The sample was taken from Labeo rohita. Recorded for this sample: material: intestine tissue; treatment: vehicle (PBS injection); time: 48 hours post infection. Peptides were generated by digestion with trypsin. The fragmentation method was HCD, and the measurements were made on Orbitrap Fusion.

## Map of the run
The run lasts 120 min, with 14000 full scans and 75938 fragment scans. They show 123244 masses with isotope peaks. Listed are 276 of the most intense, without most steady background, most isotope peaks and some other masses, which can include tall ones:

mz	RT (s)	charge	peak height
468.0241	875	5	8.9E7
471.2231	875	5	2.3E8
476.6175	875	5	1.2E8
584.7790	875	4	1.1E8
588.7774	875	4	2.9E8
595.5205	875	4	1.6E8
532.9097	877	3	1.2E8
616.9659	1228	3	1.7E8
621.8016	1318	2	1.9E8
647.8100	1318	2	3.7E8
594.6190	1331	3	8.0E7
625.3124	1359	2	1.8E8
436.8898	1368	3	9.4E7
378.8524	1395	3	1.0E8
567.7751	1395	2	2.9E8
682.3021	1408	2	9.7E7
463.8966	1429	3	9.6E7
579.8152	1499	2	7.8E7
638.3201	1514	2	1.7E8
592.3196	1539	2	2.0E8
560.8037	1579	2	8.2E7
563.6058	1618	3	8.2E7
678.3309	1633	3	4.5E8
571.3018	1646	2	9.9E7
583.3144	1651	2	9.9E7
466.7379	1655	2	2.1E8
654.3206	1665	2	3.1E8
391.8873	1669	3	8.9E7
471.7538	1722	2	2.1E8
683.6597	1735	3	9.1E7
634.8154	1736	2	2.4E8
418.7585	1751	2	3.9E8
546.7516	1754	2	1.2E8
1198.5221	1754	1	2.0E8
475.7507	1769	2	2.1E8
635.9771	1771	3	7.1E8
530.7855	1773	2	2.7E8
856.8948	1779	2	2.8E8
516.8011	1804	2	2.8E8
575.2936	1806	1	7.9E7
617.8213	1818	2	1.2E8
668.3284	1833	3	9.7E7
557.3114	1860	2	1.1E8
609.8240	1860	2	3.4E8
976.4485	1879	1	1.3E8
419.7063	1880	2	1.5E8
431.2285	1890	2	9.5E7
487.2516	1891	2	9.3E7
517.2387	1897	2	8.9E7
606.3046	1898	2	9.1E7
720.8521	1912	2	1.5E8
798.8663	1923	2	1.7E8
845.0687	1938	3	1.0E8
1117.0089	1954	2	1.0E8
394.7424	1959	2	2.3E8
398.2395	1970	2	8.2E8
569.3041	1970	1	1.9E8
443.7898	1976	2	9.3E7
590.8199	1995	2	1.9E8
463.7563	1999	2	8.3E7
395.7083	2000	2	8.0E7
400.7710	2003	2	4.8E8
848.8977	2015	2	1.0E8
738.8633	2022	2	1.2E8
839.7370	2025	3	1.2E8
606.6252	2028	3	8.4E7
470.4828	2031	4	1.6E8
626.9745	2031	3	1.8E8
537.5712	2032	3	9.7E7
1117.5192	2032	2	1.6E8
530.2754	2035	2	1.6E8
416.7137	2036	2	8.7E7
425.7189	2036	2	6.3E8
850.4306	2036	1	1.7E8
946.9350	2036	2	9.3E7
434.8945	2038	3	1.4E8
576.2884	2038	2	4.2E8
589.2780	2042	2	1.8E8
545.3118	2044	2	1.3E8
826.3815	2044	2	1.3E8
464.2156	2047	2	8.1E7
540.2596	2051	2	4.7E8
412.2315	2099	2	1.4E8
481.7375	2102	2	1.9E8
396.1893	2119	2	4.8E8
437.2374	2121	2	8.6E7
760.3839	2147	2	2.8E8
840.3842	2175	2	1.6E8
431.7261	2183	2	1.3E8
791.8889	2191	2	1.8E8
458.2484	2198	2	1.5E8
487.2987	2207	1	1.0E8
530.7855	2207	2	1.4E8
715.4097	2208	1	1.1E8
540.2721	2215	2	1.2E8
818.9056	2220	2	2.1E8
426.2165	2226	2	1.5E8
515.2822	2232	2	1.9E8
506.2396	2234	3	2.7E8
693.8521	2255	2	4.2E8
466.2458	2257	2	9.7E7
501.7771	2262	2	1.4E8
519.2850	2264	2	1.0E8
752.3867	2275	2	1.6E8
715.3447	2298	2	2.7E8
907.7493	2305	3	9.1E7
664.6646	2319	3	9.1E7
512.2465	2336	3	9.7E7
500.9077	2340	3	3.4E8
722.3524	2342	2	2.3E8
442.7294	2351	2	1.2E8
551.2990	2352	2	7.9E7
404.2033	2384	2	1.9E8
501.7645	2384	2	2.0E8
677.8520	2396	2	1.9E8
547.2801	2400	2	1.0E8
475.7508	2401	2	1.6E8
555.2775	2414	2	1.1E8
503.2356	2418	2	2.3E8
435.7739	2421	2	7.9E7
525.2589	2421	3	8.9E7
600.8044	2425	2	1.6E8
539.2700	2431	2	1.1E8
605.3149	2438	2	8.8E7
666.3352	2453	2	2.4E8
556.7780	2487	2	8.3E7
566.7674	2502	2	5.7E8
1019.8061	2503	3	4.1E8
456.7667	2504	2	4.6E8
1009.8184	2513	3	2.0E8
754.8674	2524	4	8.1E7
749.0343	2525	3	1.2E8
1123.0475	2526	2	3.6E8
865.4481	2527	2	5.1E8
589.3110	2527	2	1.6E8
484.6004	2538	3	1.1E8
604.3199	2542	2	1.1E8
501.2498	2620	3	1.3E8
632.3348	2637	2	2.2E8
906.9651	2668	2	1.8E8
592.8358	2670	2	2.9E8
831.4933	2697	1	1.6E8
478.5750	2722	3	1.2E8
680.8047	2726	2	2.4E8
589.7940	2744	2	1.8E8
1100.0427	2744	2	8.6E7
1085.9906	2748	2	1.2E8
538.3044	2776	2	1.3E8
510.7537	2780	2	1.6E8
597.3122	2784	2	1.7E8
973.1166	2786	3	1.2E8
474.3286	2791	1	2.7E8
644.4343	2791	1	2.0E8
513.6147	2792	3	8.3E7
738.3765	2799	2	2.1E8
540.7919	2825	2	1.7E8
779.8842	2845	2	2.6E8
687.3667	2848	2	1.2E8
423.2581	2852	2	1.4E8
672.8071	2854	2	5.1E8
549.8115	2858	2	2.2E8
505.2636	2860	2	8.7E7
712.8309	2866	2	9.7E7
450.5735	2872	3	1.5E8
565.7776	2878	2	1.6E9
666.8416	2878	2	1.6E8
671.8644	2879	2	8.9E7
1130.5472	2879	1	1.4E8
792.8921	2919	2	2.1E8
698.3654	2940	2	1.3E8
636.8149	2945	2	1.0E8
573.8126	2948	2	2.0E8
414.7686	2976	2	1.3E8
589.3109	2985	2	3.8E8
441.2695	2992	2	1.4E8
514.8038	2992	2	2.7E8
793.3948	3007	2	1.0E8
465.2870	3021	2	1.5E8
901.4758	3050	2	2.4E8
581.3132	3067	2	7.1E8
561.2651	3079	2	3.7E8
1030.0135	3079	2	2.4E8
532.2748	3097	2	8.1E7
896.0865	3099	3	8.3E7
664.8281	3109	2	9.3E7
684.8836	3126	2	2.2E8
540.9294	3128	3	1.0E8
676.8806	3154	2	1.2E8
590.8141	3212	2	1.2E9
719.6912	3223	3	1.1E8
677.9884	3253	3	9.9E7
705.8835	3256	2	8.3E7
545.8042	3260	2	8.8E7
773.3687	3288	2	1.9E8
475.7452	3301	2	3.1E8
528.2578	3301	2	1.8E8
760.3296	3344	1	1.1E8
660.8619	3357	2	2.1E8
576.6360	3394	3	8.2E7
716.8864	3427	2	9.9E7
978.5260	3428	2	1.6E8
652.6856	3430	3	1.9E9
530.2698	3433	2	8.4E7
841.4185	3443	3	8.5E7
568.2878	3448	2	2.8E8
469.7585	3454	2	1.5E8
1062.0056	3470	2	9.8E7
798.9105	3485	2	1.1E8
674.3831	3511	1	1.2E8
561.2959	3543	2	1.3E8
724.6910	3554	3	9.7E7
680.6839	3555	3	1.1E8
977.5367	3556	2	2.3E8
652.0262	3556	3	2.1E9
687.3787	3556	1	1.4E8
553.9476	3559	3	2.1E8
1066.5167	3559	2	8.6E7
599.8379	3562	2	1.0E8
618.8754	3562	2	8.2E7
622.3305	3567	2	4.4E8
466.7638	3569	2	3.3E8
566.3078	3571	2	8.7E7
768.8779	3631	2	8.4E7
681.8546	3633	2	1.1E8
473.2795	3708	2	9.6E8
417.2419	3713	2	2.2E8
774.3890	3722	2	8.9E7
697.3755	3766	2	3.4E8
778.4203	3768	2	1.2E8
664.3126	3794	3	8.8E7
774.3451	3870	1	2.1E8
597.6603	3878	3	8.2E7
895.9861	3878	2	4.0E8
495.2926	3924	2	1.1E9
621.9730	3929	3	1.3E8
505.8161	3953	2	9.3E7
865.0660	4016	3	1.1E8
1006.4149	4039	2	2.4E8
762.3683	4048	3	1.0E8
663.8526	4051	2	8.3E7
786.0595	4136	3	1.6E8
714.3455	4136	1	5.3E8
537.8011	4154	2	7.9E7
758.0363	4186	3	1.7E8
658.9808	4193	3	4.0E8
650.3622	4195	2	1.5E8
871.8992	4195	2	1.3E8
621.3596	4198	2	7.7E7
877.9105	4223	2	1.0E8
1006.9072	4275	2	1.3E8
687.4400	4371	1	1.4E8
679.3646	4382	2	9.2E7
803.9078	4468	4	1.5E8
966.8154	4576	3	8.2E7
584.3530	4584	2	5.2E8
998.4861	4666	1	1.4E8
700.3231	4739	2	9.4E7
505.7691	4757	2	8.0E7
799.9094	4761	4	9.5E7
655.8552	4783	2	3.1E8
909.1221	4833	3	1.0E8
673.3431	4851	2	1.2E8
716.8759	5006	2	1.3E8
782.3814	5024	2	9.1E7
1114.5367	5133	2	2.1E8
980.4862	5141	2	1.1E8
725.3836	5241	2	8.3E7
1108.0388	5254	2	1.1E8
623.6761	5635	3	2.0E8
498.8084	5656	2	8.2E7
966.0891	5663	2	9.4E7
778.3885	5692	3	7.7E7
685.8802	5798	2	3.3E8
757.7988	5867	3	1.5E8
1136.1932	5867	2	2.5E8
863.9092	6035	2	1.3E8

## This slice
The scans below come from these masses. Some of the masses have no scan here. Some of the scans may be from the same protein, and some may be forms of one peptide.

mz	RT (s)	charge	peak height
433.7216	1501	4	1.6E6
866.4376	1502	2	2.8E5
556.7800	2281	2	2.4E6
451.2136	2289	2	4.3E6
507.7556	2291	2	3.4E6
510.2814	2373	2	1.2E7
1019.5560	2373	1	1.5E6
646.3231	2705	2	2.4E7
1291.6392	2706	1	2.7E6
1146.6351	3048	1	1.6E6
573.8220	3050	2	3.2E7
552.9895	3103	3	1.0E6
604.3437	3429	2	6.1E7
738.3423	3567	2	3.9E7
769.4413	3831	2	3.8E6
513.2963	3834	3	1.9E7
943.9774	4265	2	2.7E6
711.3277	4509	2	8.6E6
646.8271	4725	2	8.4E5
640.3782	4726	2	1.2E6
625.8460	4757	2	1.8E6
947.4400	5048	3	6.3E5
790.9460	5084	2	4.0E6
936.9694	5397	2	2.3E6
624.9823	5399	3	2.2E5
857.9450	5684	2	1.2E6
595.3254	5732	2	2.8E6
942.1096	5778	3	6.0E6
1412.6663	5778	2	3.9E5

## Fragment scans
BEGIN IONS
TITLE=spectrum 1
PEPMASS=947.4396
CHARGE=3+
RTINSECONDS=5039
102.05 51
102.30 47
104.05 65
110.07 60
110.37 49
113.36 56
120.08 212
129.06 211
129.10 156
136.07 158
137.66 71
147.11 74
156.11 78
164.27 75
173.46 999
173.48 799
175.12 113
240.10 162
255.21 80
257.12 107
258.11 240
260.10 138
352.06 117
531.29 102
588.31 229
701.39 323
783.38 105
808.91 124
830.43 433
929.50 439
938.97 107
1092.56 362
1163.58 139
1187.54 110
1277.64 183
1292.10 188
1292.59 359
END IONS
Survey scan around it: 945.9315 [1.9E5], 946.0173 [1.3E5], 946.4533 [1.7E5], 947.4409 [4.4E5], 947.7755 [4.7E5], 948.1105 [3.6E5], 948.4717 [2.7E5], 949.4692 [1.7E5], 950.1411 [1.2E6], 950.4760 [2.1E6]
What it could be:
- EQPLDDEM[Oxidation]KDAFQNAYVELGGLGER (0.90)
Fragment matches:
- a1+, 102.05
- immonium M, 104.05
- immonium F, 120.08
- immonium Y, 136.07
- y1+, 175.12
- b2-H2O+, 240.10
- b2+, 258.11
- y5+, 531.29
- y6+, 588.31
- y7+, 701.39
- y8+, 830.43
- y9+, 929.50
- y10+, 1092.56
- y11+, 1163.58
- y12+, 1277.64
- y23++, 1292.10
- y23++ iso1, 1292.59

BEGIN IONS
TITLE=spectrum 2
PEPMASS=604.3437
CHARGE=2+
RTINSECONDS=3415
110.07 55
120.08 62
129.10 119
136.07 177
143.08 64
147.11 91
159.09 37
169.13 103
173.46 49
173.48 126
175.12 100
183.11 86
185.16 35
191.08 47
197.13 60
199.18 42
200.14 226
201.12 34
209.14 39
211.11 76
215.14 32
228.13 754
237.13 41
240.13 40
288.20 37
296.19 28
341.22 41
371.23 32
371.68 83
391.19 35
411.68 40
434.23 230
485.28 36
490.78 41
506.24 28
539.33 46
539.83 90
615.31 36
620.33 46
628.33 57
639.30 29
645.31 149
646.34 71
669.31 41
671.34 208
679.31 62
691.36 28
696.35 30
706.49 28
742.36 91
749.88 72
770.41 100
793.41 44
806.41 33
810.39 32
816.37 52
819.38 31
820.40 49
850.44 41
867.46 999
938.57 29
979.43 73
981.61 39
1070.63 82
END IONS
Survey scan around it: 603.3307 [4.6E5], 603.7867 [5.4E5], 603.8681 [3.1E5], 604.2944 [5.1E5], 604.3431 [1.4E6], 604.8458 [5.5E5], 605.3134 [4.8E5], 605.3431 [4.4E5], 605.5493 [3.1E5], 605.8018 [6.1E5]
What it could be:
- LNIPVGEVNPR (0.99)
Fragment matches:
- PV-CO internal, 169.13
- y1+, 175.12
- PV internal, 197.13
- a2+, 200.14
- b2-NH3+, 211.11
- b2+, 228.13
- b3+, 341.22
- y8++, 434.23
- y4+, 485.28
- y9++, 490.78
- y6+, 671.34
- y7+, 770.41
- y8-NH3+, 850.44
- y8+, 867.46

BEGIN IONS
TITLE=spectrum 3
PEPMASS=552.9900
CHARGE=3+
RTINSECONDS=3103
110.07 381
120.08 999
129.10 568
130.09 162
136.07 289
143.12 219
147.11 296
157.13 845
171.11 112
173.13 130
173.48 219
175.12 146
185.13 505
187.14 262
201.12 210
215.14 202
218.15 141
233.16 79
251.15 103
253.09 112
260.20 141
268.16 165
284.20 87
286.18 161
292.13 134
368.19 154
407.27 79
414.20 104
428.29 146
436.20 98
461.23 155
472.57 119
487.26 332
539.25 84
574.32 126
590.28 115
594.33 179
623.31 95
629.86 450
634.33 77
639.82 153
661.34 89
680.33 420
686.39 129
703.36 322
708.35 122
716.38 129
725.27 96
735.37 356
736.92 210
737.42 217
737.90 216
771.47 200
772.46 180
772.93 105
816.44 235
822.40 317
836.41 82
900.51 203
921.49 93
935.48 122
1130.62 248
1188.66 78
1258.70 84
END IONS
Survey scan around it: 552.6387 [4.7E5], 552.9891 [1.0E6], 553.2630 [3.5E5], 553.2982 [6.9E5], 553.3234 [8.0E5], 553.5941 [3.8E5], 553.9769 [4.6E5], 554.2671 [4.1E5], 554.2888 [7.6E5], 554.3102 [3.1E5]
What it could be:
- IATLASSLEGGKTPIAK (0.99)
Fragment matches:
- y1-H2O+, 129.10
- y1-NH3+, 130.09
- y1+, 147.11
- a2+, 157.13
- b2+, 185.13
- y2-NH3+, 201.12
- y2+, 218.15
- b3-H2O+, 268.16
- b3+, 286.18
- y4+, 428.29
- y12++, 594.33
- y13++, 629.86
- y14++, 686.39
- y15++, 736.92
- y15++ iso1, 737.42
- y8+, 771.47
- y9+, 900.51
- y13+, 1258.70

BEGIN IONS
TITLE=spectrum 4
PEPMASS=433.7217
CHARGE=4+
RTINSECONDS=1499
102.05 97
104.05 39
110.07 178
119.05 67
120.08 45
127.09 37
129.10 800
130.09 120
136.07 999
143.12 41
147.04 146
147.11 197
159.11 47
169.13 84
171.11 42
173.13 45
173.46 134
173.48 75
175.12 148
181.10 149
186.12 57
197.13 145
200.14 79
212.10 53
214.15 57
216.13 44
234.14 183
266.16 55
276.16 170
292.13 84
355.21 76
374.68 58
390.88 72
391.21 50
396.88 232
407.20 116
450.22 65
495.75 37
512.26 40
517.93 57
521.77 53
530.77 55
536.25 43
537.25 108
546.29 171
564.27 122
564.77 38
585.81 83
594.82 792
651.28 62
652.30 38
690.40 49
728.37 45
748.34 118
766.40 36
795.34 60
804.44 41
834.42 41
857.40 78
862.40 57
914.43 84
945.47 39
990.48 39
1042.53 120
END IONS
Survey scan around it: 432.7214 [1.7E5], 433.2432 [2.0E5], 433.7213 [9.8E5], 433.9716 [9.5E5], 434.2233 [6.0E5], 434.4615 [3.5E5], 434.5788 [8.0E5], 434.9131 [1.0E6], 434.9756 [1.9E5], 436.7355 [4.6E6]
What it could be:
- YQLSIHKNPNSSESK (0.99)
Fragment matches:
- immonium E, 102.05
- immonium H, 110.07
- y1-H2O+, 129.10
- y1-NH3+, 130.09
- immonium Y, 136.07
- y1+, 147.11
- y2-H2O+, 216.13
- y2+, 234.14
- b2+, 292.13
- y7++, 374.68
- y4+, 450.22
- y9++, 495.75
- y5+, 537.25
- y10++, 564.27
- y6+, 651.28
- y7+, 748.34
- y8+, 862.40
- y9+, 990.48

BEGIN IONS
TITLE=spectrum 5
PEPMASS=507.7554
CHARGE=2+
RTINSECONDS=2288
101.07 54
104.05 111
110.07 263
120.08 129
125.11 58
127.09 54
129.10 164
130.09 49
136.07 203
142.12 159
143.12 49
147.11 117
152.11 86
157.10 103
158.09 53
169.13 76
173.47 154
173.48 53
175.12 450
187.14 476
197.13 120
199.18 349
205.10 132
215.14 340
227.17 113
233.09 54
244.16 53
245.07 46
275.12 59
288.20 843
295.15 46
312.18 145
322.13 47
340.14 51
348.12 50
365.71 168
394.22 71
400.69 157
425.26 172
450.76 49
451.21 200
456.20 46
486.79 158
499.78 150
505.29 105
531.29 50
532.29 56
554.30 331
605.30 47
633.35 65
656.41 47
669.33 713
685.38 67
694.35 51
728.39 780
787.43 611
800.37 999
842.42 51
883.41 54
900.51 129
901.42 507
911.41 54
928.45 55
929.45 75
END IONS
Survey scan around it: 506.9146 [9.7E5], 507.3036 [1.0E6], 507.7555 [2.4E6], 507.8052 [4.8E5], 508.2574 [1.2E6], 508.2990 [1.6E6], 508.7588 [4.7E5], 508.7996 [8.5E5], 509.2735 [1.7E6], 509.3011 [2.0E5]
What it could be:
- LTMDELHR (0.99)
Fragment matches:
- immonium M, 104.05
- immonium H, 110.07
- y1-NH3+, 158.09
- y1+, 175.12
- a2+, 187.14
- b2-H2O+, 197.13
- TM-CO internal, 205.10
- b2+, 215.14
- TM internal, 233.09
- DE internal, 245.07
- y2-NH3+, 295.15
- y2+, 312.18
- TMD internal, 348.12
- y6++, 400.69
- y3+, 425.26
- y7++, 451.21
- y4+, 554.30
- y5+, 669.33
- y6+, 800.37
- y7-H2O+, 883.41
- y7+, 901.42
Apparently also in the isolation window: ILGPQGSTIK, 2+, precursor 507.30. Ions: y1+ 147.11, b2+ 227.17, y5+ 505.29, y6+ 633.35, y8+ 787.43, y9+ 900.51

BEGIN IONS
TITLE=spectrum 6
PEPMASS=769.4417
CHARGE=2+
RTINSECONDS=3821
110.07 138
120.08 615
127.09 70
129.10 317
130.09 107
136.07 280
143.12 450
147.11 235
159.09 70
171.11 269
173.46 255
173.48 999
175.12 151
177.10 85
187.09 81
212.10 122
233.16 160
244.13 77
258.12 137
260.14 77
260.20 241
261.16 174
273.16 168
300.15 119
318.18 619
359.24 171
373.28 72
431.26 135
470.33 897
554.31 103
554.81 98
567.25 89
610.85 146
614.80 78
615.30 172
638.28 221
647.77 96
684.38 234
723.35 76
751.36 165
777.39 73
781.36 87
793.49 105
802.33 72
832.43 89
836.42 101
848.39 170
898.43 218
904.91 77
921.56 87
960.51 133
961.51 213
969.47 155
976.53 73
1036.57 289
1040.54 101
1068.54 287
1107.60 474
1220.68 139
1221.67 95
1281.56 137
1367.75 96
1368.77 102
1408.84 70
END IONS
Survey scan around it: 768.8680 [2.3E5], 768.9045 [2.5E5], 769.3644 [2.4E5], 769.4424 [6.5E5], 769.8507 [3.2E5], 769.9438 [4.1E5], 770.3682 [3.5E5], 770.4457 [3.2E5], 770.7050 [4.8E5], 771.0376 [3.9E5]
What it could be:
- AVFLADQSHVPILK (0.99)
Fragment matches:
- immonium H, 110.07
- immonium F, 120.08
- y1-H2O+, 129.10
- y1-NH3+, 130.09
- a2+, 143.12
- y1+, 147.11
- b2+, 171.11
- FL-CO internal, 233.16
- y2+, 260.20
- FL internal, 261.16
- LAD internal, 300.15
- b3+, 318.18
- y3+, 373.28
- b4+, 431.26
- y4+, 470.33
- y10++, 554.31
- y11++, 610.85
- y12++, 684.38
- y7+, 793.49
- b8+, 832.43
- y8+, 921.56
- b9+, 969.47
- y9+, 1036.57
- a10+, 1040.54
- b10+, 1068.54
- y10+, 1107.60
- y11+, 1220.68
- y12+, 1367.75

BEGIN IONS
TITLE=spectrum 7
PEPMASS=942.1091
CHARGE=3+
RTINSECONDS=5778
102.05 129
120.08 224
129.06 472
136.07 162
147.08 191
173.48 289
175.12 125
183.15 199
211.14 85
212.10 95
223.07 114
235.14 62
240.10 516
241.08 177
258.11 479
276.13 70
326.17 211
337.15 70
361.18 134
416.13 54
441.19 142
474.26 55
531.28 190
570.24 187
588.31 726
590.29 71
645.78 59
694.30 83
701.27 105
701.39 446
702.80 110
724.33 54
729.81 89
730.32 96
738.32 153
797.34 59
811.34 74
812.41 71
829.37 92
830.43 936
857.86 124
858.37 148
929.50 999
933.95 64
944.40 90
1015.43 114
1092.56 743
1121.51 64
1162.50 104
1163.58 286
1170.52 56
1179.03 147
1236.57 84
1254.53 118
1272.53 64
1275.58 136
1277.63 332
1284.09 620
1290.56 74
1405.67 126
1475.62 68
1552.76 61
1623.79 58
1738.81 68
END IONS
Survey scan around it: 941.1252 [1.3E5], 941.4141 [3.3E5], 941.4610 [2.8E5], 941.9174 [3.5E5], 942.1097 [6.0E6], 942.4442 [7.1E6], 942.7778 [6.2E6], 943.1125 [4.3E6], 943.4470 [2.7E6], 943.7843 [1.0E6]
Relative to scan 1, this peptide measures about 15.99 Da lighter. Shared peaks include that scan's y5+, y6+, y7+, y8+, y9+, y10+, y11+ and y12+. Moved by the same mass, divided by the ion's charge: that scan's y23++ to 1284.09.
What it could be:
- EQPLDDEMKDAFQNAYVELGGLGER (0.99)
Fragment matches:
- a1+, 102.05
- immonium F, 120.08
- immonium Y, 136.07
- y1+, 175.12
- PL-CO internal, 183.15
- PL internal, 211.14
- b2-H2O+, 240.10
- b2-NH3+, 241.08
- b2+, 258.11
- FQ internal, 276.13
- PLD internal, 326.17
- b3-H2O+, 337.15
- y3+, 361.18
- PLDD internal, 441.19
- y4+, 474.26
- y5+, 531.28
- PLDDE internal, 570.24
- y6+, 588.31
- PLDDEM internal, 701.27
- y7+, 701.39
- y8+, 830.43
- b15-H2O++, 857.86
- b15-H2O++ iso1, 858.37
- y9+, 929.50
- y10+, 1092.56
- y20++, 1121.51
- y11+, 1163.58
- y21-NH3++, 1170.52
- y21++, 1179.03
- b11-H2O+, 1254.53
- b11+, 1272.53
- y23-NH3++, 1275.58
- y12+, 1277.63
- y23++, 1284.09
- y14+, 1552.76
- y15+, 1623.79
- y16+, 1738.81

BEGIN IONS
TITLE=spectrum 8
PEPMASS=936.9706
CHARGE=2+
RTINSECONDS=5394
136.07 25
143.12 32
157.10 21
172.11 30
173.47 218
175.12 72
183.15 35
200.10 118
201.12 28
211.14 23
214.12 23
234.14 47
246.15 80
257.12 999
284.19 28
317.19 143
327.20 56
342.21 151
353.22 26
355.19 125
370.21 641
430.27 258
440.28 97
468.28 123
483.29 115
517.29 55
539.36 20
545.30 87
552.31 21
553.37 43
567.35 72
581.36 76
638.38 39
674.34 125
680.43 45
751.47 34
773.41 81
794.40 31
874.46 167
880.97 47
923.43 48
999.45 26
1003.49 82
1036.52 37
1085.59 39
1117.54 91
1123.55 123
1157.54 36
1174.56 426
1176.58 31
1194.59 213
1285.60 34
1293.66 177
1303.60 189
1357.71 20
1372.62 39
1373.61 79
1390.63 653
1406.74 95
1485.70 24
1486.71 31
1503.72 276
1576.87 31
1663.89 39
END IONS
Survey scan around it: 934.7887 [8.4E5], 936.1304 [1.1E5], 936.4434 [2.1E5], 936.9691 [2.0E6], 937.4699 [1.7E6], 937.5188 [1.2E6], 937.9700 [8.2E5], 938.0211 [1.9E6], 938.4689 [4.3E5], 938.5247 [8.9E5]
What it could be:
- [Carbamyl]-GVGIISEGNETVEDIAAR (0.85)
- something else (0.15)
Fragment matches:
- VG internal, 157.10
- a2+, 172.11
- y1+, 175.12
- b2+, 200.10
- IS internal, 201.12
- y2+, 246.15
- b3+, 257.12
- GII internal, 284.19
- y3+, 317.19
- a4+, 342.21
- b4+, 370.21
- b5+, 483.29
- y5+, 545.30
- b6-H2O+, 552.31
- y6+, 674.34
- y7+, 773.41
- y8+, 874.46
- y9+, 1003.49
- y10+, 1117.54
- y11-NH3+, 1157.54
- y11+, 1174.56
- y12-H2O+, 1285.60
- y12+, 1303.60
- y13-H2O+, 1372.62
- y13-NH3+, 1373.61
- y13+, 1390.63
- y14-H2O+, 1485.70
- y14-H2O+ iso1, 1486.71
- y14+, 1503.72

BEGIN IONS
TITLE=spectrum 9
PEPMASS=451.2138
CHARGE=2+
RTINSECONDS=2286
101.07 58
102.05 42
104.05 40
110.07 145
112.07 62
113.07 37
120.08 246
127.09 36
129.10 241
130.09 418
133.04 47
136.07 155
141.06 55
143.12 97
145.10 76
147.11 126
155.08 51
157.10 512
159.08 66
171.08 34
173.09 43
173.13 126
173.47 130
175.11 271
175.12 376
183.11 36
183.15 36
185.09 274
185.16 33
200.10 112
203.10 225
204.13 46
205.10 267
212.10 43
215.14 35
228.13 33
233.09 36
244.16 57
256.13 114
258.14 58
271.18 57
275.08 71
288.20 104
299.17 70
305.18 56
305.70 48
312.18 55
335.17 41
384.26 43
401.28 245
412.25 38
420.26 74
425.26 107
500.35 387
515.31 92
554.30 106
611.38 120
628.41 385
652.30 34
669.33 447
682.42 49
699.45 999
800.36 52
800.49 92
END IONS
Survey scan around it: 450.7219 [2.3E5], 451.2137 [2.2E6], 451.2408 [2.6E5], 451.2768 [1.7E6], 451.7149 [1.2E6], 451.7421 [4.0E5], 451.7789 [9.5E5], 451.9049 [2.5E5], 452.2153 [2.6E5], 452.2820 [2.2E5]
Against scan 5, this peptide measures about 113.08 Da lighter. The two peak together, so the shorter may have broken off the longer in the ion source. Shared peaks include that scan's y1+, y2+, y3+, y4+, y5+ and y6+.
What it could be:
- TMDELHR (0.99)
Fragment matches:
- immonium E, 102.05
- immonium M, 104.05
- immonium H, 110.07
- y1+, 175.12
- a2+, 205.10
- b2+, 233.09
- y2+, 312.18
- y5++, 335.17
- y3+, 425.26
- y4+, 554.30
- y5-NH3+, 652.30
- y5+, 669.33
- y6+, 800.36

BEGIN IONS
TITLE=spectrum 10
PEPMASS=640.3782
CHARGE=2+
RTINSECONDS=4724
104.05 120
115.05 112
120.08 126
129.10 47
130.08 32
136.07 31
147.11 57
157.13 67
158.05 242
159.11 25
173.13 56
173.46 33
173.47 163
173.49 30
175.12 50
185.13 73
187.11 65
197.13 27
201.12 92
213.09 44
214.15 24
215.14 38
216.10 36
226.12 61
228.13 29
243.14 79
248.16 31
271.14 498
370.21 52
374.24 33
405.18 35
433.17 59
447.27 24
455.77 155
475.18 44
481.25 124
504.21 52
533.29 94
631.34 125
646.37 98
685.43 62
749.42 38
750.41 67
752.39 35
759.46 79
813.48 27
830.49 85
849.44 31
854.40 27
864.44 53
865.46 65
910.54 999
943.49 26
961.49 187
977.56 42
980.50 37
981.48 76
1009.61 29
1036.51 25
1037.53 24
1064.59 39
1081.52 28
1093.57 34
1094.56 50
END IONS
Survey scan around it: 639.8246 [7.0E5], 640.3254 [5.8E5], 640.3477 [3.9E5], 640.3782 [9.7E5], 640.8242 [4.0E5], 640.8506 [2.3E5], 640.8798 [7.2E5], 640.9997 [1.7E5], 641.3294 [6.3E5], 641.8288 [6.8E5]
What it could be:
- [Carbamyl]-NLVPQQALVVR (0.85)
- something else (0.15)
Fragment matches:
- AL-CO internal, 157.13
- b1+, 158.05
- y1+, 175.12
- AL internal, 185.13
- VP internal, 197.13
- PQ internal, 226.12
- a2+, 243.14
- b2+, 271.14
- b3+, 370.21
- y8++, 455.77
- y6+, 685.43
- y7+, 813.48
- y8+, 910.54
- y9+, 1009.61

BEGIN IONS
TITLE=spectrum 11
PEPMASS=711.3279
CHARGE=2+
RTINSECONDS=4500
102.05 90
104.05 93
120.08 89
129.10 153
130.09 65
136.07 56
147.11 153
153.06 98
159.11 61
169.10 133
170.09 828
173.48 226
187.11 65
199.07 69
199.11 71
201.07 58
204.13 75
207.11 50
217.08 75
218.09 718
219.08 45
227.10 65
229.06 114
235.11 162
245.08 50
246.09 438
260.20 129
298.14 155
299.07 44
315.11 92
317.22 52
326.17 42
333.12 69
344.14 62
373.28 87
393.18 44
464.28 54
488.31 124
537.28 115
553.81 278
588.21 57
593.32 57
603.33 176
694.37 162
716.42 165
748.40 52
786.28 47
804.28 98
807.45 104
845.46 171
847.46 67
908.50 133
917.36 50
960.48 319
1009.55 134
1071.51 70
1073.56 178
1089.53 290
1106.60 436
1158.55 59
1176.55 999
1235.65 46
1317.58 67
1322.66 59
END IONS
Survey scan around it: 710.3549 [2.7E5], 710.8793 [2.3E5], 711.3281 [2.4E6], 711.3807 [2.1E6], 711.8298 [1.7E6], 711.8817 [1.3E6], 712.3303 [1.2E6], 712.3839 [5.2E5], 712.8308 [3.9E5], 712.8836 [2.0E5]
What it could be:
- NMSEDELDDILK (0.99)
Fragment matches:
- immonium E, 102.05
- immonium M, 104.05
- y1-H2O+, 129.10
- y1-NH3+, 130.09
- y1+, 147.11
- SE-H2O internal, 199.07
- MS-H2O internal, 201.07
- SE internal, 217.08
- a2+, 218.09
- MS internal, 219.08
- b2-NH3+, 229.06
- ED internal, 245.08
- b2+, 246.09
- y2+, 260.20
- b3-H2O+, 315.11
- b3+, 333.12
- LDD internal, 344.14
- y3+, 373.28
- y4+, 488.31
- y5+, 603.33
- y6+, 716.42
- y7+, 845.46
- y8+, 960.48
- y9-H2O+, 1071.51
- y9+, 1089.53
- y10-H2O+, 1158.55
- y10+, 1176.55
Apparently also in the isolation window: VSEPTTLTEFLGK, 2+, precursor 711.38. Ions: b2+ 187.11, y2+ 204.13, y3+ 317.22, y4+ 464.28, y5+ 593.32, y6+ 694.37, y7+ 807.45, y8+ 908.50, y9+ 1009.55, y10+ 1106.60, y11+ 1235.65

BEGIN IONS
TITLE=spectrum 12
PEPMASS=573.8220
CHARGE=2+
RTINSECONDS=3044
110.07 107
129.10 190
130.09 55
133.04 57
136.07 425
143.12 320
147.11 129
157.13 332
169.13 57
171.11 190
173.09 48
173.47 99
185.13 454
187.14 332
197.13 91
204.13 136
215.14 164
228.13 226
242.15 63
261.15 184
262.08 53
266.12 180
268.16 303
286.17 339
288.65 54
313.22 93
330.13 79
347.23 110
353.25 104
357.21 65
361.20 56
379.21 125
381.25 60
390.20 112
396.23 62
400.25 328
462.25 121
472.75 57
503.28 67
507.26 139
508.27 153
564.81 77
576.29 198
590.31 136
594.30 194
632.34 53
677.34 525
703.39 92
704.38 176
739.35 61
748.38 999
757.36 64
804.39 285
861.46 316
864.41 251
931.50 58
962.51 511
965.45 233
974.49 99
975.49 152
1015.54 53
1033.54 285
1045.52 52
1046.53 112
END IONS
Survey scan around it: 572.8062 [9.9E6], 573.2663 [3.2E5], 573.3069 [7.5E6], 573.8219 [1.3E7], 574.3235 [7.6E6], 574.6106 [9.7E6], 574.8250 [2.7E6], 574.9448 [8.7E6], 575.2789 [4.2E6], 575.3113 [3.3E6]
Against scan 3, the neutral mass is about 510.32 Da lighter. The peaks in common include that scan's b2+, b3+ and y1+. Moved by the same mass: scan 3's y8+ to 261.15 (y3+ here), y9+ to 390.20 (y4+ here), y13+ to 748.38 (y8+ here).
What it could be:
- IATLASSLEGGK (0.99)
Fragment matches:
- y1-H2O+, 129.10
- y1-NH3+, 130.09
- y1+, 147.11
- a2+, 157.13
- AT internal, 173.09
- b2+, 185.13
- TL-CO internal, 187.14
- TL-H2O internal, 197.13
- y2+, 204.13
- TL internal, 215.14
- y3+, 261.15
- b3-H2O+, 268.16
- b3+, 286.17
- ATLA internal, 357.21
- b4-H2O+, 381.25
- y4+, 390.20
- y10-H2O++, 472.75
- y5+, 503.28
- y11-H2O++, 508.27
- precursor-H2O++, 564.81
- y6+, 590.31
- y7+, 677.34
- y8+, 748.38
- y9+, 861.46
- y10+, 962.51
- y11-H2O+, 1015.54
- y11+, 1033.54
Apparently also in the isolation window: HQIQSYTC[Carbamidomethyl]EIDSLK, 3+, precursor 574.61. Ions: b2+ 266.12, y3+ 347.23, b3+ 379.21, y4+ 462.25, b4+ 507.26, b5+ 594.30, y6+ 704.38, b6+ 757.36, y7+ 864.41, y8+ 965.45

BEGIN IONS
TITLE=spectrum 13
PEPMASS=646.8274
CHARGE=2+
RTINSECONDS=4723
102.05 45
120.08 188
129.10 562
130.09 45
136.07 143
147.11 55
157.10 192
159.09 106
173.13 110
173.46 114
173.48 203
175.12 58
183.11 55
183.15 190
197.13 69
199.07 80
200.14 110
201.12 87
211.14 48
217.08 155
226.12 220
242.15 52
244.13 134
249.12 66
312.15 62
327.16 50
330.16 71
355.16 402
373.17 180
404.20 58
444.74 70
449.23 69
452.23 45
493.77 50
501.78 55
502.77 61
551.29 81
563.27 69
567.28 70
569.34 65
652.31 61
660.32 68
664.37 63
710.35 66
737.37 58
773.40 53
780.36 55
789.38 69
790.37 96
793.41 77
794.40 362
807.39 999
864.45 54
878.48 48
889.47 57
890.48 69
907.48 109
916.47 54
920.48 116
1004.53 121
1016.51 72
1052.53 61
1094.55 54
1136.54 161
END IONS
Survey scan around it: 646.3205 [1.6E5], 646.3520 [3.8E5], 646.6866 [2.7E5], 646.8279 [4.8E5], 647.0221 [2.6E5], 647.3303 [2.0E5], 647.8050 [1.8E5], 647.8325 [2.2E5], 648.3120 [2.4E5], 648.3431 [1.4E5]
What it could be:
- [Carbamyl]-ISEIPFNSTNK (0.90)
Fragment matches:
- immonium E, 102.05
- immonium F, 120.08
- a1+, 129.10
- y1-NH3+, 130.09
- y1+, 147.11
- b1+, 157.10
- IP-CO internal, 183.15
- SE-H2O internal, 199.07
- IP internal, 211.14
- SE internal, 217.08
- b2-H2O+, 226.12
- b2+, 244.13
- SEI-H2O internal, 312.15
- SEI internal, 330.16
- b3-H2O+, 355.16
- b3+, 373.17
- y7++, 404.20
- y4+, 449.23
- y8-NH3++, 452.23
- y5+, 563.27
- y6+, 710.35
- y7-H2O+, 789.38
- y7-NH3+, 790.37
- y7+, 807.39
- y8+, 920.48
- y10+, 1136.54

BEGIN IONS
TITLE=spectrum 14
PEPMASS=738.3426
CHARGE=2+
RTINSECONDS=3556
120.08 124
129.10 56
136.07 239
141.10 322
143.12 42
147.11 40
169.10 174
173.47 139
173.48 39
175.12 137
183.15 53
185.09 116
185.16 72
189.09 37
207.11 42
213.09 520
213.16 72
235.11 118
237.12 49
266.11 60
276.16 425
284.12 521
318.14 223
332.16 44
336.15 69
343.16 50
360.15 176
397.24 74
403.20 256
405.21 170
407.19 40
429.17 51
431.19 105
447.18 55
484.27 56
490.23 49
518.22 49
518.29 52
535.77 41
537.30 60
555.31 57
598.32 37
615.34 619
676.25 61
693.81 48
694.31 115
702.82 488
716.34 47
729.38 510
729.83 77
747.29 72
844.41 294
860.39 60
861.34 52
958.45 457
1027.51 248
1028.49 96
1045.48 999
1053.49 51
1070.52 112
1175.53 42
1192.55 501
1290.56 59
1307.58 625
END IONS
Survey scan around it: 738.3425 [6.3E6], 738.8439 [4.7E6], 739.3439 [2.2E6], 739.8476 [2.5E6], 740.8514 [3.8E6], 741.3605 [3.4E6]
What it could be:
- APDFSNDNPLETR (0.99)
Fragment matches:
- immonium F, 120.08
- a2+, 141.10
- b2+, 169.10
- y1+, 175.12
- PD-CO internal, 185.09
- FS-CO internal, 207.11
- PD internal, 213.09
- FS internal, 235.11
- b3-H2O+, 266.11
- y2+, 276.16
- b3+, 284.12
- PDF internal, 360.15
- a4+, 403.20
- y3+, 405.21
- b4+, 431.19
- PDFS internal, 447.18
- a5+, 490.23
- b5+, 518.22
- y4+, 518.29
- y5-NH3+, 598.32
- y5+, 615.34
- PDFSND internal, 676.25
- y12-H2O++, 693.81
- y12-NH3++, 694.31
- y12++, 702.82
- y6+, 729.38
- b7+, 747.29
- y7+, 844.41
- y8+, 958.45
- y9+, 1045.48
- y10-NH3+, 1175.53
- y10+, 1192.55
- y11-NH3+, 1290.56
- y11+, 1307.58

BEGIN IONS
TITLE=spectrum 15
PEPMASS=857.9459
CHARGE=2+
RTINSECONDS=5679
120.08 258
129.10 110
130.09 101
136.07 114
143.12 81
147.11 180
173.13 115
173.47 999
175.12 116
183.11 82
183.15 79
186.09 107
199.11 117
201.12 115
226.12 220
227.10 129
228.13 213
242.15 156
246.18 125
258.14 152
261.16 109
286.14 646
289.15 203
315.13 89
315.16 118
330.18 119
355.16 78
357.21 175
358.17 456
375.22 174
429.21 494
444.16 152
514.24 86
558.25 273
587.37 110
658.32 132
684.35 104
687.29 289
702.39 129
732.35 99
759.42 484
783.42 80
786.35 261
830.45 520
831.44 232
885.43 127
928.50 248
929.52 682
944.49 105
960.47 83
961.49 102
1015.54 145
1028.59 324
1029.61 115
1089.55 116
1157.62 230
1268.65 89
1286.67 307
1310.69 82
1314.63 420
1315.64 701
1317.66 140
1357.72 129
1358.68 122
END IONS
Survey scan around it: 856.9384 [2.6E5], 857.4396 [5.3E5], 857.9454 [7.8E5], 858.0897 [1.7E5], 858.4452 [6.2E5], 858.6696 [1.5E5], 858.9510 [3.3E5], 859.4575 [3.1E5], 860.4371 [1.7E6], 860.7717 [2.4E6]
What it could be:
- [Carbamyl]-SINAEEVVAGDLVEVK (0.90)
Fragment matches:
- y1-H2O+, 129.10
- y1-NH3+, 130.09
- y1+, 147.11
- NA internal, 186.09
- b2-H2O+, 226.12
- IN internal, 228.13
- y2+, 246.18
- GDL internal, 286.14
- NAE internal, 315.13
- a3+, 330.18
- y3-H2O+, 357.21
- b3+, 358.17
- y3+, 375.22
- b4+, 429.21
- b5+, 558.25
- y5+, 587.37
- b6+, 687.29
- y7+, 759.42
- b7+, 786.35
- y8+, 830.45
- b8+, 885.43
- y9+, 929.52
- y10+, 1028.59
- y11+, 1157.62
- y12-H2O+, 1268.65
- y12+, 1286.67
- y13+, 1357.72

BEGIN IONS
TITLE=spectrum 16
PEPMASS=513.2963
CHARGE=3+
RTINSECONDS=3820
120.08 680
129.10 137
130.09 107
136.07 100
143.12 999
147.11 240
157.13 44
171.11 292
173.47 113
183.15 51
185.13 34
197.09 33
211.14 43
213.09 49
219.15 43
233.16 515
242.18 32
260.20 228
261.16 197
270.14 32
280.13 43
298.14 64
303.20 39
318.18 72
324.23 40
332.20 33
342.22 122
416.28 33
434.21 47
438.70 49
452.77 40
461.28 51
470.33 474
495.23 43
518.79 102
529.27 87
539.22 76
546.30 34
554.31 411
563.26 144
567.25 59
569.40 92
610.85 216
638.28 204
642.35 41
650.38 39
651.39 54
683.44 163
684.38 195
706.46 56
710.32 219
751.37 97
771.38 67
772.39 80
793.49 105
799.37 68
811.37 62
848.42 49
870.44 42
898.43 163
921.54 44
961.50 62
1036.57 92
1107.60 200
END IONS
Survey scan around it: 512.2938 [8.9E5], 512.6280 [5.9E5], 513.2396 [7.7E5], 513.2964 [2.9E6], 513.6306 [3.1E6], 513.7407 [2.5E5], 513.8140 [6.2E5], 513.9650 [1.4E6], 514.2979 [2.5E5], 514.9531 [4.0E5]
Same neutral mass as scan 6, at another charge and at about the same time. The peaks in common include that scan's y2+, y4+, y7+, y9+, y10+, y10++, y11++ and y12++.
What it could be:
- AVFLADQSHVPILK (0.99)
Fragment matches:
- immonium F, 120.08
- y1-H2O+, 129.10
- y1-NH3+, 130.09
- a2+, 143.12
- y1+, 147.11
- LA-CO internal, 157.13
- b2+, 171.11
- PI-CO internal, 183.15
- LA internal, 185.13
- PI internal, 211.14
- FL-CO internal, 233.16
- y2-H2O+, 242.18
- y2+, 260.20
- FL internal, 261.16
- b3+, 318.18
- PIL internal, 324.23
- FLA internal, 332.20
- y8++, 461.28
- y4+, 470.33
- y9++, 518.79
- y10++, 554.31
- y5+, 569.40
- y11++, 610.85
- y12++, 684.38
- y6+, 706.46
- y7+, 793.49
- y9+, 1036.57
- y10+, 1107.60
Apparently also in the isolation window: LRDSGIELYAIGVK, 3+, precursor 511.96. Ions: y3+ 303.20, y4+ 416.28, b5+ 529.27, b6+ 642.35, y6+ 650.38

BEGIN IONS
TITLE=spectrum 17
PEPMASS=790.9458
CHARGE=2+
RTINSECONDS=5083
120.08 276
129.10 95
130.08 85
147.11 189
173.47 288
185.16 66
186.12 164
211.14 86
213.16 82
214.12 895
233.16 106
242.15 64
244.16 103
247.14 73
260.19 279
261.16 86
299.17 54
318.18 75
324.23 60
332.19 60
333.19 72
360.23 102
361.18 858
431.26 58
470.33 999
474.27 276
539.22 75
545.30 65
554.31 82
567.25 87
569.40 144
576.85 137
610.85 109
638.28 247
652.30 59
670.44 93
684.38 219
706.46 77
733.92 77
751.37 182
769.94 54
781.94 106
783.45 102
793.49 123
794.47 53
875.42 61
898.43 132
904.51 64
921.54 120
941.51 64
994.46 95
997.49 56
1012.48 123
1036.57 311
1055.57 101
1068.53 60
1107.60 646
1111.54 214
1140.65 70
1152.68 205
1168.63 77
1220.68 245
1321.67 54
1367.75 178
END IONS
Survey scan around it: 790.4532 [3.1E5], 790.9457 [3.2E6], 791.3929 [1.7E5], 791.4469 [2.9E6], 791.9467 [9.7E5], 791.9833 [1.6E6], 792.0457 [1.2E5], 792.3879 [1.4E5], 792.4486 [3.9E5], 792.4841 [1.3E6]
Against scan 6, the neutral mass is about 43.01 Da heavier. The peaks in common include that scan's y8+, y9+, y10+, y10++, y11+, y11++, y12+ and y12++. Moved by the same mass: that scan's b2+ to 214.12, b3+ to 361.18, b4+ to 474.27, b8+ to 875.42, b9+ to 1012.48.
What it could be:
- [Carbamyl]-AVFLADQSHVPILK (0.90)
Fragment matches:
- immonium F, 120.08
- y1-H2O+, 129.10
- y1-NH3+, 130.08
- y1+, 147.11
- a2+, 186.12
- PI internal, 211.14
- b2+, 214.12
- FL-CO internal, 233.16
- VF internal, 247.14
- y2+, 260.19
- FL internal, 261.16
- PIL internal, 324.23
- FLA internal, 332.19
- a3+, 333.19
- VFL internal, 360.23
- b3+, 361.18
- VFLA internal, 431.26
- y4+, 470.33
- b4+, 474.27
- b5+, 545.30
- y10++, 554.31
- y5+, 569.40
- y11++, 610.85
- y12++, 684.38
- y6+, 706.46
- y13++, 733.92
- y7+, 793.49
- b8+, 875.42
- y8-NH3+, 904.51
- y8+, 921.54
- b9-H2O+, 994.46
- b9+, 1012.48
- y9+, 1036.57
- y10+, 1107.60
- b10+, 1111.54
- y11+, 1220.68
- b12+, 1321.67
- y12+, 1367.75

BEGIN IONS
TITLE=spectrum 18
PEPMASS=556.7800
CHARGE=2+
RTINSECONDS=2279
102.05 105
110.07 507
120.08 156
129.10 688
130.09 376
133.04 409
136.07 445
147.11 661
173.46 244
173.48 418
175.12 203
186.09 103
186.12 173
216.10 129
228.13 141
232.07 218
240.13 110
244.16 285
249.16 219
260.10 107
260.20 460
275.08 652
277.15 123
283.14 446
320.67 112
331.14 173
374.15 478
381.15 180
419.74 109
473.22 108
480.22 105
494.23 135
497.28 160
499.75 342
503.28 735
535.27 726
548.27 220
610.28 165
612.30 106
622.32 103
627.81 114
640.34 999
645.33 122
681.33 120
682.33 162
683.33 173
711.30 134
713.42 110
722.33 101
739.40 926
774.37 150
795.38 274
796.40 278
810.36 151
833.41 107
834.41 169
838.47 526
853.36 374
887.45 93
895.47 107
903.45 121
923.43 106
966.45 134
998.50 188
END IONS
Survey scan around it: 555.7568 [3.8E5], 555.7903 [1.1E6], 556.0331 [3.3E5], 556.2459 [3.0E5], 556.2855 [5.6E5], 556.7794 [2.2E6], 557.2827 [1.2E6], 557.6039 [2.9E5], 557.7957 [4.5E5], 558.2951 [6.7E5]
What it could be:
- [Carbamyl]-AC[Carbamidomethyl]VVHGGELK (0.90)
Fragment matches:
- immonium E, 102.05
- immonium H, 110.07
- y1-H2O+, 129.10
- y1-NH3+, 130.09
- immonium C(cam), 133.04
- y1+, 147.11
- C[Carbamidomethyl]V internal, 260.10
- y2+, 260.20
- b2+, 275.08
- y6++, 320.67
- b3+, 374.15
- HGGE internal, 381.15
- y8++, 419.74
- b4+, 473.22
- y9++, 499.75
- y5+, 503.28
- precursor-NH3++, 548.27
- b5+, 610.28
- y6-H2O+, 622.32
- y6+, 640.34
- y7+, 739.40
- y8+, 838.47
- b8+, 853.36
- b9+, 966.45
- y9+, 998.50

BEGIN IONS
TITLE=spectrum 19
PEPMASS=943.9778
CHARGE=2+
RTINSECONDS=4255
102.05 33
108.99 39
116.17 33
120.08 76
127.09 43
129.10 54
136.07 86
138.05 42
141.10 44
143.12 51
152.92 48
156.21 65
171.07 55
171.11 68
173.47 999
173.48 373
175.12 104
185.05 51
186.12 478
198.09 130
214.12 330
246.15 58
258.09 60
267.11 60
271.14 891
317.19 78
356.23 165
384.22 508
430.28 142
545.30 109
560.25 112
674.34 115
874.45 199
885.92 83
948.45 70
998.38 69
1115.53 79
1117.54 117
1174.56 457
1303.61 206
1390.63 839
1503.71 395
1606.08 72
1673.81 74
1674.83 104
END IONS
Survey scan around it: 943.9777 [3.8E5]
Against scan 8, this peptide measures about 14.01 Da heavier. The peaks in common include scan 8's y5+, y6+, y8+, y10+, y11+, y12+, y13+ and y14+. Moved by the same mass: scan 8's b2+ to 214.12, b3+ to 271.14, b4+ to 384.22.
What it could be:
- [Carbamidomethyl]-GVGIISEGNETVEDIAAR (0.70)
- something else (0.30)
Fragment matches:
- immonium E, 102.05
- GI-CO internal, 143.12
- GI internal, 171.11
- y1+, 175.12
- a2+, 186.12
- b2+, 214.12
- y2+, 246.15
- b3+, 271.14
- y3+, 317.19
- a4+, 356.23
- b4+, 384.22
- y4+, 430.28
- y5+, 545.30
- y6+, 674.34
- y8+, 874.45
- y10+, 1117.54
- y11+, 1174.56
- y12+, 1303.61
- y13+, 1390.63
- y14+, 1503.71
- y16+, 1673.81

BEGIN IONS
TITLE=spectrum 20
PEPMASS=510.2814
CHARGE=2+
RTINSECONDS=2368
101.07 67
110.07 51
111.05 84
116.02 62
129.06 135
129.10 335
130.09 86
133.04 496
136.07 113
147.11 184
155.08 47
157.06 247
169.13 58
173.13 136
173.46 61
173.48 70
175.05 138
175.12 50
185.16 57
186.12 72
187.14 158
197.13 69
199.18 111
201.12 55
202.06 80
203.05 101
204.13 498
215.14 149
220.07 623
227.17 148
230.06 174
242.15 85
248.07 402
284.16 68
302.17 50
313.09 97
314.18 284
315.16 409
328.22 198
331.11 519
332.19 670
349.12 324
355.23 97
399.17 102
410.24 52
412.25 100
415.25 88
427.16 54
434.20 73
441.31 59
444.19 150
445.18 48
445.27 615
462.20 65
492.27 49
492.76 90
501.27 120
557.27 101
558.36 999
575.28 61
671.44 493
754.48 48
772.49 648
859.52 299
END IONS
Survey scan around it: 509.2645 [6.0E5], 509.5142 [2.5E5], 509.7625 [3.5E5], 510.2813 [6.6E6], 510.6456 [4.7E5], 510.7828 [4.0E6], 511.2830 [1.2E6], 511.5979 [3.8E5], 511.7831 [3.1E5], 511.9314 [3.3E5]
What it could be:
- C[Carbamidomethyl]STILIQGK (0.99)
Fragment matches:
- immonium Q, 101.07
- y1-H2O+, 129.10
- y1-NH3+, 130.09
- a1+, 133.04
- y1+, 147.11
- y2-H2O+, 186.12
- TI-CO internal, 187.14
- TI-H2O internal, 197.13
- IL-CO internal, 199.18
- y2+, 204.13
- TI internal, 215.14
- a2+, 220.07
- IL internal, 227.17
- b2-H2O+, 230.06
- IQ internal, 242.15
- b2+, 248.07
- STI-H2O internal, 284.16
- STI internal, 302.17
- y3-H2O+, 314.18
- y3-NH3+, 315.16
- TIL internal, 328.22
- b3-H2O+, 331.11
- y3+, 332.19
- b3+, 349.12
- LIQ internal, 355.23
- LIQG internal, 412.25
- STIL internal, 415.25
- a4+, 434.20
- TILI internal, 441.31
- b4-H2O+, 444.19
- y4+, 445.27
- b4+, 462.20
- precursor-H2O++, 501.27
- b5-H2O+, 557.27
- y5+, 558.36
- b5+, 575.28
- y6+, 671.44
- y7-H2O+, 754.48
- y7+, 772.49
- y8+, 859.52

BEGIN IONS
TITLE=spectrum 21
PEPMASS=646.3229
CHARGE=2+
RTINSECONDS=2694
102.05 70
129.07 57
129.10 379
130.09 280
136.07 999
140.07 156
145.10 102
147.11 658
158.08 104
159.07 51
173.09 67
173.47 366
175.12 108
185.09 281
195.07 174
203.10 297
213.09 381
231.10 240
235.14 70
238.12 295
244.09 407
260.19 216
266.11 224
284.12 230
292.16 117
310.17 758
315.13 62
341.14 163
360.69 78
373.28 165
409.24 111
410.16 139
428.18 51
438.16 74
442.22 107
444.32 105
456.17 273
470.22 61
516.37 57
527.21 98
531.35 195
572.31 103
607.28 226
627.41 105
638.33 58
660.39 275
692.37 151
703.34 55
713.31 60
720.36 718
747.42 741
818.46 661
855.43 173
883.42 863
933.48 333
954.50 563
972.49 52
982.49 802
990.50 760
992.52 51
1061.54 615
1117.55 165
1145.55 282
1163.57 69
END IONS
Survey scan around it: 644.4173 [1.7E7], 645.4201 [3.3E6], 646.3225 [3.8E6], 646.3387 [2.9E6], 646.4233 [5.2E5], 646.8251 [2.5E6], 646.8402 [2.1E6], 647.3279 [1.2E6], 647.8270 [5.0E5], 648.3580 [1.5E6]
What it could be:
- ETAGDASESALLK (0.99)
Fragment matches:
- a1+, 102.05
- AG internal, 129.07
- y1-H2O+, 129.10
- y1-NH3+, 130.09
- TA-CO internal, 145.10
- y1+, 147.11
- AS internal, 159.07
- TA internal, 173.09
- a2+, 203.10
- b2-H2O+, 213.09
- b2+, 231.10
- AGD internal, 244.09
- y2+, 260.19
- b3-H2O+, 284.12
- AGDA internal, 315.13
- b4-H2O+, 341.14
- y3+, 373.28
- y4+, 444.32
- b5-H2O+, 456.17
- b6-H2O+, 527.21
- y5+, 531.35
- y6+, 660.39
- y7+, 747.42
- y8+, 818.46
- y9+, 933.48
- y10-H2O+, 972.49
- y10+, 990.50
- y11+, 1061.54
- y12-NH3+, 1145.55

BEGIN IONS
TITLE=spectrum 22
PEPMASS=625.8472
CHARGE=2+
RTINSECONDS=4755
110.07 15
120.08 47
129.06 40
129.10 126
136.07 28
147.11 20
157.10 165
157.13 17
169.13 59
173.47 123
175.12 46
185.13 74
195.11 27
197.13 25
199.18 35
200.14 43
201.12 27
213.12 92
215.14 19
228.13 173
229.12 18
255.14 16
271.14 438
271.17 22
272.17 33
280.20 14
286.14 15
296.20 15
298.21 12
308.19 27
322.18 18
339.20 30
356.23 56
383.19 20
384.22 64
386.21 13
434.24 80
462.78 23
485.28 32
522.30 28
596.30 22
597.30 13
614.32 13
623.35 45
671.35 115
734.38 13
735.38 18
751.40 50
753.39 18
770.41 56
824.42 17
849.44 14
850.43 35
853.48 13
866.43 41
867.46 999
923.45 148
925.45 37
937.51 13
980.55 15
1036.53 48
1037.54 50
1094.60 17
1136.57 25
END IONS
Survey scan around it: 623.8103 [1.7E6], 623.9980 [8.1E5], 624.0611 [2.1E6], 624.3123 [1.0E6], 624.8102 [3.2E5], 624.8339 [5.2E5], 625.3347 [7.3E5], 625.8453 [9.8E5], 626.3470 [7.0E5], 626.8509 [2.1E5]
Compared with scan 2, this peptide measures about 43.01 Da heavier. Shared peaks include scan 2's y1+, y4+, y6+, y7+, y8+ and y8++. Shifted by that mass: scan 2's b2+ to 271.14, b3+ to 384.22.
What it could be:
- [Carbamyl]-LNIPVGEVNPR (0.90)
Fragment matches:
- a1+, 129.10
- b1+, 157.10
- PV-CO internal, 169.13
- y1+, 175.12
- PV internal, 197.13
- NI-CO internal, 200.14
- EV-CO internal, 201.12
- NI internal, 228.13
- EV internal, 229.12
- y2-NH3+, 255.14
- b2+, 271.14
- y2+, 272.17
- VGE internal, 286.14
- a3+, 356.23
- b3+, 384.22
- y3+, 386.21
- y8++, 434.24
- y4+, 485.28
- PVGEVN internal, 596.30
- y5-NH3+, 597.30
- y5+, 614.32
- y6+, 671.35
- y7-NH3+, 753.39
- y7+, 770.41
- y8-NH3+, 850.43
- y8+, 867.46
- y9+, 980.55
- y10+, 1094.60

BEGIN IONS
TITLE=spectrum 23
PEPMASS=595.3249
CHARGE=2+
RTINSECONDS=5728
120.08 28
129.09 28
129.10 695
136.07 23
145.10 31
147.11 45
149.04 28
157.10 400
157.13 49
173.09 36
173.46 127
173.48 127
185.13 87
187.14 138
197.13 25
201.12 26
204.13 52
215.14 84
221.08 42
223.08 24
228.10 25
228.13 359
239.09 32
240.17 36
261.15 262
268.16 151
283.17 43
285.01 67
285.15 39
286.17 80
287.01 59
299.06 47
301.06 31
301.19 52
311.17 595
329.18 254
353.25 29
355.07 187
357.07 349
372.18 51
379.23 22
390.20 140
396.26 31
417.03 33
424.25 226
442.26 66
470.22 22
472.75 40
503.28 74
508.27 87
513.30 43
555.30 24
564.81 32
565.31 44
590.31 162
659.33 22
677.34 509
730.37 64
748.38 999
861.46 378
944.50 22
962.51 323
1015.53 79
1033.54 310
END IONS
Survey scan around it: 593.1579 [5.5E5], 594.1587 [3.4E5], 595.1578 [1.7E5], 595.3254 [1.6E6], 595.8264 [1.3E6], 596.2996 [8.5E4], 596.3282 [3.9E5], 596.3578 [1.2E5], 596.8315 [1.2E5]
Compared with scan 12, this peptide measures about 43.01 Da heavier. The peaks in common include scan 12's y4+, y5+, y6+, y7+, y8+, y9+, y10+ and y11+. Moved by the same mass: that scan's b2+ to 228.13, b3+ to 329.18.
What it could be:
- [Carbamyl]-IATLASSLEGGK (0.85)
- something else (0.15)
Fragment matches:
- a1+, 129.10
- AT-CO internal, 145.10
- y1+, 147.11
- b1+, 157.10
- LA-CO internal, 157.13
- AT internal, 173.09
- LA internal, 185.13
- TL-CO internal, 187.14
- TL-H2O internal, 197.13
- SL internal, 201.12
- y2+, 204.13
- TL internal, 215.14
- b2+, 228.13
- y3+, 261.15
- ATL-H2O internal, 268.16
- ATL internal, 286.17
- a3+, 301.19
- b3-H2O+, 311.17
- b3+, 329.18
- y4-H2O+, 372.18
- y4+, 390.20
- b4-H2O+, 424.25
- b4+, 442.26
- y10-H2O++, 472.75
- y5+, 503.28
- y11-H2O++, 508.27
- b5+, 513.30
- y6+, 590.31
- y7-H2O+, 659.33
- y7+, 677.34
- y8-H2O+, 730.37
- y8+, 748.38
- y9+, 861.46
- y10-H2O+, 944.50
- y10+, 962.51
- y11-H2O+, 1015.53
- y11+, 1033.54

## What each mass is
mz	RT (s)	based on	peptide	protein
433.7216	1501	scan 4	YQLSIHKNPNSSESK	Sodium/potassium-transporting ATPase subunit alpha-1 (A0A498M4D0)
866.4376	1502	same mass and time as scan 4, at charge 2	YQLSIHKNPNSSESK	Sodium/potassium-transporting ATPase subunit alpha-1 (A0A498M4D0)
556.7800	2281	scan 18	[Carbamyl]-AC[Carbamidomethyl]VVHGGELK	Sodium/potassium-transporting ATPase subunit alpha-1 (A0A498M4D0)
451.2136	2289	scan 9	TMDELHR	Sodium/potassium-transporting ATPase subunit alpha-1 (A0A498M4D0)
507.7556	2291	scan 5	LTMDELHR	Sodium/potassium-transporting ATPase subunit alpha-1 (A0A498M4D0)
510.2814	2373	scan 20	C[Carbamidomethyl]STILIQGK	Sodium/potassium-transporting ATPase subunit alpha-1 (A0A498M4D0)
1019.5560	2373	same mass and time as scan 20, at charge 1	C[Carbamidomethyl]STILIQGK	Sodium/potassium-transporting ATPase subunit alpha-1 (A0A498M4D0)
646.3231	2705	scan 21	ETAGDASESALLK	Sodium/potassium-transporting ATPase subunit alpha-1 (A0A498M4D0)
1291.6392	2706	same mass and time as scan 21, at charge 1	ETAGDASESALLK	Sodium/potassium-transporting ATPase subunit alpha-1 (A0A498M4D0)
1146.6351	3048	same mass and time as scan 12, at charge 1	IATLASSLEGGK	Sodium/potassium-transporting ATPase subunit alpha-1 (A0A498M4D0)
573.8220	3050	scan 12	IATLASSLEGGK	Sodium/potassium-transporting ATPase subunit alpha-1 (A0A498M4D0)
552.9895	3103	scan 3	IATLASSLEGGKTPIAK	Sodium/potassium-transporting ATPase subunit alpha-1 (A0A498M4D0)
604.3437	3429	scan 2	LNIPVGEVNPR	Sodium/potassium-transporting ATPase subunit alpha-1 (A0A498M4D0)
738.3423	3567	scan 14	APDFSNDNPLETR	Sodium/potassium-transporting ATPase subunit alpha-1 (A0A498M4D0)
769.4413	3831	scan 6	AVFLADQSHVPILK	Sodium/potassium-transporting ATPase subunit alpha-1 (A0A498M4D0)
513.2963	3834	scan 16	AVFLADQSHVPILK	Sodium/potassium-transporting ATPase subunit alpha-1 (A0A498M4D0)
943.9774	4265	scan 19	[Carbamidomethyl]-GVGIISEGNETVEDIAAR (uncertain)	Sodium/potassium-transporting ATPase subunit alpha-1 (A0A498M4D0), if the peptide is right
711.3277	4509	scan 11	NMSEDELDDILK	Sodium/potassium-transporting ATPase subunit alpha-1 (A0A498M4D0)
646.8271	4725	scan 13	[Carbamyl]-ISEIPFNSTNK	Sodium/potassium-transporting ATPase subunit alpha-1 (A0A498M4D0)
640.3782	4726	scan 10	[Carbamyl]-NLVPQQALVVR	Sodium/potassium-transporting ATPase subunit alpha-1 (A0A498M4D0)
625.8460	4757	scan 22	[Carbamyl]-LNIPVGEVNPR	Sodium/potassium-transporting ATPase subunit alpha-1 (A0A498M4D0)
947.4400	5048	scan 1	EQPLDDEM[Oxidation]KDAFQNAYVELGGLGER	Sodium/potassium-transporting ATPase subunit alpha-1 (A0A498M4D0)
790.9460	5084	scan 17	[Carbamyl]-AVFLADQSHVPILK	Sodium/potassium-transporting ATPase subunit alpha-1 (A0A498M4D0)
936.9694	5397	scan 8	[Carbamyl]-GVGIISEGNETVEDIAAR	Sodium/potassium-transporting ATPase subunit alpha-1 (A0A498M4D0)
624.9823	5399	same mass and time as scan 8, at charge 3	[Carbamyl]-GVGIISEGNETVEDIAAR	Sodium/potassium-transporting ATPase subunit alpha-1 (A0A498M4D0)
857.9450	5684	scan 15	[Carbamyl]-SINAEEVVAGDLVEVK	Sodium/potassium-transporting ATPase subunit alpha-1 (A0A498M4D0)
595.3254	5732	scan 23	[Carbamyl]-IATLASSLEGGK	Sodium/potassium-transporting ATPase subunit alpha-1 (A0A498M4D0)
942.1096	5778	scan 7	EQPLDDEMKDAFQNAYVELGGLGER	Sodium/potassium-transporting ATPase subunit alpha-1 (A0A498M4D0)
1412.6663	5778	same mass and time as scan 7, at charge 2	EQPLDDEMKDAFQNAYVELGGLGER	Sodium/potassium-transporting ATPase subunit alpha-1 (A0A498M4D0)

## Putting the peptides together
- Scans 1, 2, 3, 4, 5, 6, 7, 8, 9, 10, 11, 12, 13, 14, 15, 16, 17, 18, 20, 21, 22 and 23: 17 peptides of Sodium/potassium-transporting ATPase subunit alpha-1 (ROHU_028798, A0A498M4D0). These scans cover residues 47-54, 164-174, 180-195, 229-241, 271-287, 432-445, 447-459, 478-503, 519-552, 631-659 and 663-684 of its 2060 residues. Scan 19 may belong here too.